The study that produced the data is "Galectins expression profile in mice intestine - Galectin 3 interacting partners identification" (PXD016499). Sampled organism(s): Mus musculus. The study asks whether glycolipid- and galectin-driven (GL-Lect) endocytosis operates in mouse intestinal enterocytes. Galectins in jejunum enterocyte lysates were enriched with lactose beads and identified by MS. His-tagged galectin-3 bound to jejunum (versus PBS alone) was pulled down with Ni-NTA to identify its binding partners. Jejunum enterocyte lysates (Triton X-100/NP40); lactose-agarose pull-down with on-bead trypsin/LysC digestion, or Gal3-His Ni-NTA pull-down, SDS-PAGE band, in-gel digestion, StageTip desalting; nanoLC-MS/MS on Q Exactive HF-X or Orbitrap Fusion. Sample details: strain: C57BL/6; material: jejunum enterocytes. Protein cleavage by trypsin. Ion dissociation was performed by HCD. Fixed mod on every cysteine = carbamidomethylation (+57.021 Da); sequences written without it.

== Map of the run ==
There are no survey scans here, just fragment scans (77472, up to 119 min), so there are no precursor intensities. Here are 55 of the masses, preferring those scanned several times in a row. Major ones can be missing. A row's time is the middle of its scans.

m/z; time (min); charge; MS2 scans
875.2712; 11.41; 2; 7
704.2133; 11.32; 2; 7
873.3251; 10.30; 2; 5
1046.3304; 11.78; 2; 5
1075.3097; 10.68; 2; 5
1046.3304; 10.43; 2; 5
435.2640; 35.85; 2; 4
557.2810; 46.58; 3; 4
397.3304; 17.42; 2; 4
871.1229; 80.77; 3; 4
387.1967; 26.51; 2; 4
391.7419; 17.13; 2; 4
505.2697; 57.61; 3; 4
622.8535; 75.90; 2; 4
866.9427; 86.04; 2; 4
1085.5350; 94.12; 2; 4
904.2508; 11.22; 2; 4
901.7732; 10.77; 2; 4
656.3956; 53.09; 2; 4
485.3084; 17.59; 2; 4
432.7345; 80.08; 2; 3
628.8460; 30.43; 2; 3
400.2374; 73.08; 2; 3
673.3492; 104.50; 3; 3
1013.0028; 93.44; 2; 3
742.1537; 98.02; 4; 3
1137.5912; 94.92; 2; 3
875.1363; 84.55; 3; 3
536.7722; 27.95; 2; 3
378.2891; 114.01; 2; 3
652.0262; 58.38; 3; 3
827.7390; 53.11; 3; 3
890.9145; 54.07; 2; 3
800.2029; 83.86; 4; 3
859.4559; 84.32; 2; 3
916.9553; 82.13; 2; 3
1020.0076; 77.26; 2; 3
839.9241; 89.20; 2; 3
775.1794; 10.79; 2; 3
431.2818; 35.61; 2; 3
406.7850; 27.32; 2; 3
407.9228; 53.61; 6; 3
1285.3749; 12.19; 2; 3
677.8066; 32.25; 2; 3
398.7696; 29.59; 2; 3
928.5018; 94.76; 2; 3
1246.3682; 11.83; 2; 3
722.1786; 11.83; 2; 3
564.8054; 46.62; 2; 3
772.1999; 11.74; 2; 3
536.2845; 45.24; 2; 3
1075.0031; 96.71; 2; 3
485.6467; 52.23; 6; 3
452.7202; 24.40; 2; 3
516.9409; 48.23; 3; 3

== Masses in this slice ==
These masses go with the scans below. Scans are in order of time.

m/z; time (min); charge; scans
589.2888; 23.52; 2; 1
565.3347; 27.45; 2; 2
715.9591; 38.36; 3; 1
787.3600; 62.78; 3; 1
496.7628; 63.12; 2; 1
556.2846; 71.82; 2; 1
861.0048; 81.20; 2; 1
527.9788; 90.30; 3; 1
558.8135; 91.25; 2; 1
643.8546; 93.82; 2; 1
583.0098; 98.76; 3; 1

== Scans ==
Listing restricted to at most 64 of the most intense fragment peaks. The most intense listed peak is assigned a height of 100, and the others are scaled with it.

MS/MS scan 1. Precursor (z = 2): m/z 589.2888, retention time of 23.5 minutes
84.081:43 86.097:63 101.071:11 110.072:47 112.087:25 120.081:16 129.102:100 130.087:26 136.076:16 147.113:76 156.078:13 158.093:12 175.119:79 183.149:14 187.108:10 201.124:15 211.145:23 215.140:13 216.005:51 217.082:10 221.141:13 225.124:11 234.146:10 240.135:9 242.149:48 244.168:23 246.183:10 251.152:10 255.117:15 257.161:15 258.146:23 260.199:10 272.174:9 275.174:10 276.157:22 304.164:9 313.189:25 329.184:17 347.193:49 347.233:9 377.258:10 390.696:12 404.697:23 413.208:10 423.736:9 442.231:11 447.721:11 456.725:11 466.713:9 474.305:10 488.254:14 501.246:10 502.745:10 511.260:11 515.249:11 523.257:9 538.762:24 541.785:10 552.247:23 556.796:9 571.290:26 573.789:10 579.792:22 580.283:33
Best candidate: no peptide assigned

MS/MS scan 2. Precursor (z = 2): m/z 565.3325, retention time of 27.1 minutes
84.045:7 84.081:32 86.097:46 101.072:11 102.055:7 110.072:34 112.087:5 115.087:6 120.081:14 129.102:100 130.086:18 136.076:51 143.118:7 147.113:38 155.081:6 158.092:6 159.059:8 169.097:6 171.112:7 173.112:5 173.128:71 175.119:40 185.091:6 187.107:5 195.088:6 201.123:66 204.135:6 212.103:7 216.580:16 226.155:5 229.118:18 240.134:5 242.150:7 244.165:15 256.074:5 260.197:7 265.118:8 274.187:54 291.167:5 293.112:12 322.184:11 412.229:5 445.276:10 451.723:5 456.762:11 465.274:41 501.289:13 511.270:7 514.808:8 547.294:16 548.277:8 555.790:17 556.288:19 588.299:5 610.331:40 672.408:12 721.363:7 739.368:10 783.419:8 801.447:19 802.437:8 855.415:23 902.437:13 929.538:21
Best candidate: TVKENLGQLK 99%
Fragment assignments:
84.045: imm. E-H2O
84.081: imm. K-NH3
86.097: imm. L/I
101.072: imm. Q
102.055: imm. E
129.102: y1-H2O
130.086: y1-NH3
147.113: y1
173.128: a2
201.123: b2
260.197: y2
445.276: y4
456.762: y8-NH3++
465.274: y8++
514.808: y9++
672.408: y6
801.447: y7
929.538: y8
Looks chimeric with: DLYEPTHGAK [z=2] - b2 229.118, y4 412.229, y6 610.331, y7 739.368, y8 902.437

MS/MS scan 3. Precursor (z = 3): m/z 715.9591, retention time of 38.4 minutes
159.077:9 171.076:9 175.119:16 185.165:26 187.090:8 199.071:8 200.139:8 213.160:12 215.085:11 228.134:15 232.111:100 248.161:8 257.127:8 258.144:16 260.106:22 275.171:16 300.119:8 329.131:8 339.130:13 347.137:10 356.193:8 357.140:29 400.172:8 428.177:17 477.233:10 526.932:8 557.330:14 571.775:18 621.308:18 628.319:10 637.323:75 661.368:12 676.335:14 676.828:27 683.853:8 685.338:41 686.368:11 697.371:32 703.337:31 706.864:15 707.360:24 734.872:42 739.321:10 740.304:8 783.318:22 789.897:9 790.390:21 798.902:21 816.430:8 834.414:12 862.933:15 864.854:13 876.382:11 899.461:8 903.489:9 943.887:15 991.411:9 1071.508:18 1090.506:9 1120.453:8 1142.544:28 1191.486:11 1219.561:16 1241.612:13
Best candidate: CVSAYSGTEAEDHFDSDQK 99%
Fragment assignments:
187.090: y3-NH3++
232.111: a2
258.144: y2-NH3
260.106: b2
275.171: y2
329.131: b3-H2O
347.137: b3
477.233: y4
739.321: y6
783.318: y14++
864.854: y15++
876.382: y7
943.887: y17++
991.411: y8
1120.453: y9
1191.486: y10

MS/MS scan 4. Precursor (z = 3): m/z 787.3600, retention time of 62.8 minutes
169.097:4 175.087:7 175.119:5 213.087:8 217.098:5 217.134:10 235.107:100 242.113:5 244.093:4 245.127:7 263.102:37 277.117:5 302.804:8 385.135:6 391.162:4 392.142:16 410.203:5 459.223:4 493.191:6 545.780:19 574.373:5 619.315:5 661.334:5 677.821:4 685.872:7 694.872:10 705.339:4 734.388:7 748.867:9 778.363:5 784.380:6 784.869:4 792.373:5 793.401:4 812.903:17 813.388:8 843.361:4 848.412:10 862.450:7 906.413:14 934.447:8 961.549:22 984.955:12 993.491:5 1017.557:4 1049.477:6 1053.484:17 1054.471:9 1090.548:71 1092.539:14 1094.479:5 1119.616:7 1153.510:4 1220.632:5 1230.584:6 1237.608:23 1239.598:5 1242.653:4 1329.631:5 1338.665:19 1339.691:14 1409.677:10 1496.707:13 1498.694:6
Best candidate: DFETGDAGASATFPMQCSALRK 99%
Fragment assignments:
217.134: int(FP-CO)
235.107: a2
244.093: int(GDA)
245.127: int(FP)
263.102: b2
277.117: int(FE)
392.142: b3
493.191: b4
545.780: y9++
574.373: y5
619.315: y10++
661.334: y11-NH3++
705.339: y12++
734.388: y6
748.867: y13++
784.380: y14++
812.903: y15++
848.412: y16++
862.450: y7
934.447: y18++
984.955: y19++
993.491: y8
1049.477: y20++
1090.548: y9
1237.608: y10
1338.665: y11
1409.677: y12
1496.707: y13

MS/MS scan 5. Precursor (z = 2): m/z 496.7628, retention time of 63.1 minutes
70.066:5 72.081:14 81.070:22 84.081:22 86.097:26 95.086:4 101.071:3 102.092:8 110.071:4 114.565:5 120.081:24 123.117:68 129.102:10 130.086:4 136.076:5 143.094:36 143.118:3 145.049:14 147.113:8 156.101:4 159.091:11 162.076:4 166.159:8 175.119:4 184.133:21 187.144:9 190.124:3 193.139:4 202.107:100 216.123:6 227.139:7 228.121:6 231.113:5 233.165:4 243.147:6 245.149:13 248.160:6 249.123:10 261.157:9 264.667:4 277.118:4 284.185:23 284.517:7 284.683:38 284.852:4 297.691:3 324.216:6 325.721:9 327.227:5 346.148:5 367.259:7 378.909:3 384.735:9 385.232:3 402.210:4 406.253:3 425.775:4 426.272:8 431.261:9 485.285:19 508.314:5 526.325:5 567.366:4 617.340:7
Best candidate: EFVWGLNK 99%
Fragment assignments:
72.081: imm. V
84.081: imm. K-NH3
86.097: imm. L/I
120.081: imm. F
129.102: y1-H2O
130.086: y1-NH3
147.113: y1
159.091: imm. W
243.147: y2-H2O
249.123: a2
261.157: y2
277.118: b2
431.261: y4
617.340: y5

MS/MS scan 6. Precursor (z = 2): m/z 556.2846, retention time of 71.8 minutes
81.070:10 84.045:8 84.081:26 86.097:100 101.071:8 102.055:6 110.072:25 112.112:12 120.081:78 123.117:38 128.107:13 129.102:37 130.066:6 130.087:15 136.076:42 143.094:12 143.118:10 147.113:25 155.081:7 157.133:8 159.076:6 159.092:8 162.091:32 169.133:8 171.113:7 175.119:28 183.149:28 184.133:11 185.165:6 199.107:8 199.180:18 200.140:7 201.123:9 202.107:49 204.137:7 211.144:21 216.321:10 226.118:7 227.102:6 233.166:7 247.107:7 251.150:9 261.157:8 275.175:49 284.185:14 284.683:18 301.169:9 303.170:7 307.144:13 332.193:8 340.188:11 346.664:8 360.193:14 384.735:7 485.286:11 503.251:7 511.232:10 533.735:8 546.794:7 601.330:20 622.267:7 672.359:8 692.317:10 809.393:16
Best candidate: [+26.0157]-LYGIQGFCK 90%
Fragment assignments:
84.045: imm. Q-NH3
84.081: imm. K-NH3
86.097: imm. L/I
101.071: imm. Q
112.112: a1
120.081: imm. F
129.102: y1-H2O
130.087: y1-NH3
136.076: imm. Y
147.113: y1
275.175: a2
303.170: b2
307.144: y2
332.193: a3
360.193: b3
511.232: y4
601.330: b5
622.267: y5-NH3
809.393: y7

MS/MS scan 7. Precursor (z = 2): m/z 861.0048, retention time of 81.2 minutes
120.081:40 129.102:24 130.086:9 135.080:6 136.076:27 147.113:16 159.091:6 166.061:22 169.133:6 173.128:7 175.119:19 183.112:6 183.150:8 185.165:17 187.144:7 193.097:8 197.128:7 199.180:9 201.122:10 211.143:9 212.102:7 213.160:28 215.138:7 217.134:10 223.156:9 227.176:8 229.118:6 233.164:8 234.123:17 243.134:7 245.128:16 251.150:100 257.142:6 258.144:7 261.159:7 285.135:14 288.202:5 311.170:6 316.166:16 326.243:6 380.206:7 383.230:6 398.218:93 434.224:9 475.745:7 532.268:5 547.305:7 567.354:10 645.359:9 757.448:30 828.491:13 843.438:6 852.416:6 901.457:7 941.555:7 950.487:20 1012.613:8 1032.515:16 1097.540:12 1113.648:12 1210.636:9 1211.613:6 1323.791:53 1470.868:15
Best candidate: IHFPITALAPIISAEK 99%
Fragment assignments:
120.081: imm. F
129.102: y1-H2O
130.086: y1-NH3
147.113: y1
173.128: int(IS-CO)
183.112: int(IS-H2O)
183.150: int(PI-CO)
187.144: int(IT-CO)
197.128: int(IT-H2O)
199.180: int(II-CO)
201.122: int(IS)
211.143: int(PI)
215.138: int(IT)
217.134: int(FP-CO)
223.156: a2
227.176: int(II)
245.128: int(FP)
251.150: b2
257.142: int(HF-CO)
258.144: y2-H2O
285.135: int(HF)
380.206: b3-H2O
383.230: int(PITA)
398.218: b3
434.224: y4
547.305: y5
567.354: int(PITALA)
757.448: y7
828.491: y8
941.555: y9
1012.613: y10
1113.648: y11
1323.791: y13
1470.868: y14

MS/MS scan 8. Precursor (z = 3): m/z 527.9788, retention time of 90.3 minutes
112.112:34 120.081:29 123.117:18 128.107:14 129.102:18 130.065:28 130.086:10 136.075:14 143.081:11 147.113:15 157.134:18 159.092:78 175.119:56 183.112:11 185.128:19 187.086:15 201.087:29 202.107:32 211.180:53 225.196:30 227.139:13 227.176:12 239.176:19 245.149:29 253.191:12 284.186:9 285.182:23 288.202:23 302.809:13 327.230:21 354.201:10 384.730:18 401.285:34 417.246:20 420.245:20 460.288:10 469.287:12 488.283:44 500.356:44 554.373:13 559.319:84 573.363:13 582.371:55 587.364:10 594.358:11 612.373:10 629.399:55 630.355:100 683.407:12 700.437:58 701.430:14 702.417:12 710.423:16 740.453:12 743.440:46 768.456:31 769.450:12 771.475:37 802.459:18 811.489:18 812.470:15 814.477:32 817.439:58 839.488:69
Best candidate: ARAGLLWALAAALER 99%
Fragment assignments:
159.092: imm. W
175.119: y1
384.730: b7++
417.246: y3
420.245: b8++
469.287: b5
488.283: y4
554.373: a6
559.319: y5
582.371: b6
630.355: y6
740.453: a7
743.440: y7
768.456: b7
811.489: a8
814.477: y8
839.488: b8

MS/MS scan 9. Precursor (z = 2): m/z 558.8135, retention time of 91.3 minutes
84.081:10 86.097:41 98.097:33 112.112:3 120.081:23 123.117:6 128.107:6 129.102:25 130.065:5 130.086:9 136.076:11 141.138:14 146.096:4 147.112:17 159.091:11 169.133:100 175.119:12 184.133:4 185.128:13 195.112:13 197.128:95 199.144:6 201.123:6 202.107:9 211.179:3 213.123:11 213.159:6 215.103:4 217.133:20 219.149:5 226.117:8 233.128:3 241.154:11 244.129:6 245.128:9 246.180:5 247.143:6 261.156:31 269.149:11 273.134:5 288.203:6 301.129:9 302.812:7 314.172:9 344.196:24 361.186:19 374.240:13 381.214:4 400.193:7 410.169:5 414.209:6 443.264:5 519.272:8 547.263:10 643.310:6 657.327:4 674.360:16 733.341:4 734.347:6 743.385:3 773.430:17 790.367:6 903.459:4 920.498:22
Best candidate: [+26.0157]-VAFVNWINK 85%
Fragment assignments:
84.081: imm. K-NH3
86.097: imm. L/I
98.097: a1
120.081: imm. F
129.102: y1-H2O
130.086: y1-NH3
147.112: y1
159.091: imm. W
169.133: a2
197.128: b2
219.149: int(FV-CO)
244.129: y2-NH3
247.143: int(FV)
261.156: y2
273.134: int(NW-CO)
301.129: int(NW)
344.196: b3
361.186: int(FVN)
374.240: y3
443.264: b4
547.263: int(FVNW)
674.360: y5
743.385: b6
773.430: y6
920.498: y7

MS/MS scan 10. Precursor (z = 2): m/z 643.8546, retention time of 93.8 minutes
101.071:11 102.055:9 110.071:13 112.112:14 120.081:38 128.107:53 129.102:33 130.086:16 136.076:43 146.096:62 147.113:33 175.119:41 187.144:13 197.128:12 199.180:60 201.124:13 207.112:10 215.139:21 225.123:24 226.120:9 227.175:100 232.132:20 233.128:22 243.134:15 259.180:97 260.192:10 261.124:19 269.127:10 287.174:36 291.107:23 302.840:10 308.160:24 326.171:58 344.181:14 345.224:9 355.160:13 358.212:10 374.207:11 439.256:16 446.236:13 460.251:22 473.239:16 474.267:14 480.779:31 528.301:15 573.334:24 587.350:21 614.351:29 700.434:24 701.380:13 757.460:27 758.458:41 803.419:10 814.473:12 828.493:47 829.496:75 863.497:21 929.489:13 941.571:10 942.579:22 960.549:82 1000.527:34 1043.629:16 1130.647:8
Best candidate: [+26.0157]-IFADLSPQEIK 85%
Fragment assignments:
101.071: imm. Q
102.055: imm. E
112.112: a1
120.081: imm. F
129.102: y1-H2O
130.086: y1-NH3
147.113: y1
259.180: a2
260.192: y2
287.174: b2
355.160: int(PQE)
358.212: b3
473.239: b4
614.351: y5
701.380: y6
814.473: y7
929.489: y8
1000.527: y9

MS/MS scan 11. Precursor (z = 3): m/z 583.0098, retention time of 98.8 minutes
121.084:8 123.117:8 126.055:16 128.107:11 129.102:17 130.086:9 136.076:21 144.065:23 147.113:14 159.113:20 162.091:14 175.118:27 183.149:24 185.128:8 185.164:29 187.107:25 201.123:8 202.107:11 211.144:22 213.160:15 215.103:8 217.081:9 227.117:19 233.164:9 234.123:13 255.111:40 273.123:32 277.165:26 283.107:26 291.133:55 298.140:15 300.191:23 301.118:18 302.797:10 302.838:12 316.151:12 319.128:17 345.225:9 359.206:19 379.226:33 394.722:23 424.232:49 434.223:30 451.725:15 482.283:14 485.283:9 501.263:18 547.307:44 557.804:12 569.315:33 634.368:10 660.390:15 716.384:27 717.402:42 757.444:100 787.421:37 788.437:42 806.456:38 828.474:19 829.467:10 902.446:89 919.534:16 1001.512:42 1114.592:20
Compared with scan 7, the neutral mass is about 26.01 Da heavier. The peaks in common include scan 7's y1, y4, y5, y7 and y8. Moved by the same mass: that scan's b2 to 277.165, b3 to 424.232.
Best candidate: [+26.0157]-IHFPITALAPIISAEK 85%
Fragment assignments:
129.102: y1-H2O
130.086: y1-NH3
147.113: y1
277.165: b2
359.206: b6-H2O++
379.226: y7++
394.722: b7-H2O++
424.232: b3
434.223: y4
547.307: y5
634.368: b5
660.390: y6
717.402: b6-H2O
757.444: y7
788.437: b7-H2O
806.456: b7
828.474: y8
919.534: b8

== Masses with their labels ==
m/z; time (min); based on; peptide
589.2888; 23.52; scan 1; unknown
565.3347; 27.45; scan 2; TVKENLGQLK
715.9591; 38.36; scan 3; CVSAYSGTEAEDHFDSDQK
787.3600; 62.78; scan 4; DFETGDAGASATFPMQCSALRK
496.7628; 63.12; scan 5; EFVWGLNK
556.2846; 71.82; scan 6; [+26.0157]-LYGIQGFCK
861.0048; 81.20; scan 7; IHFPITALAPIISAEK
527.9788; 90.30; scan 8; ARAGLLWALAAALER
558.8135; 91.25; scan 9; [+26.0157]-VAFVNWINK
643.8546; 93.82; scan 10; [+26.0157]-IFADLSPQEIK
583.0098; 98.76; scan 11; [+26.0157]-IHFPITALAPIISAEK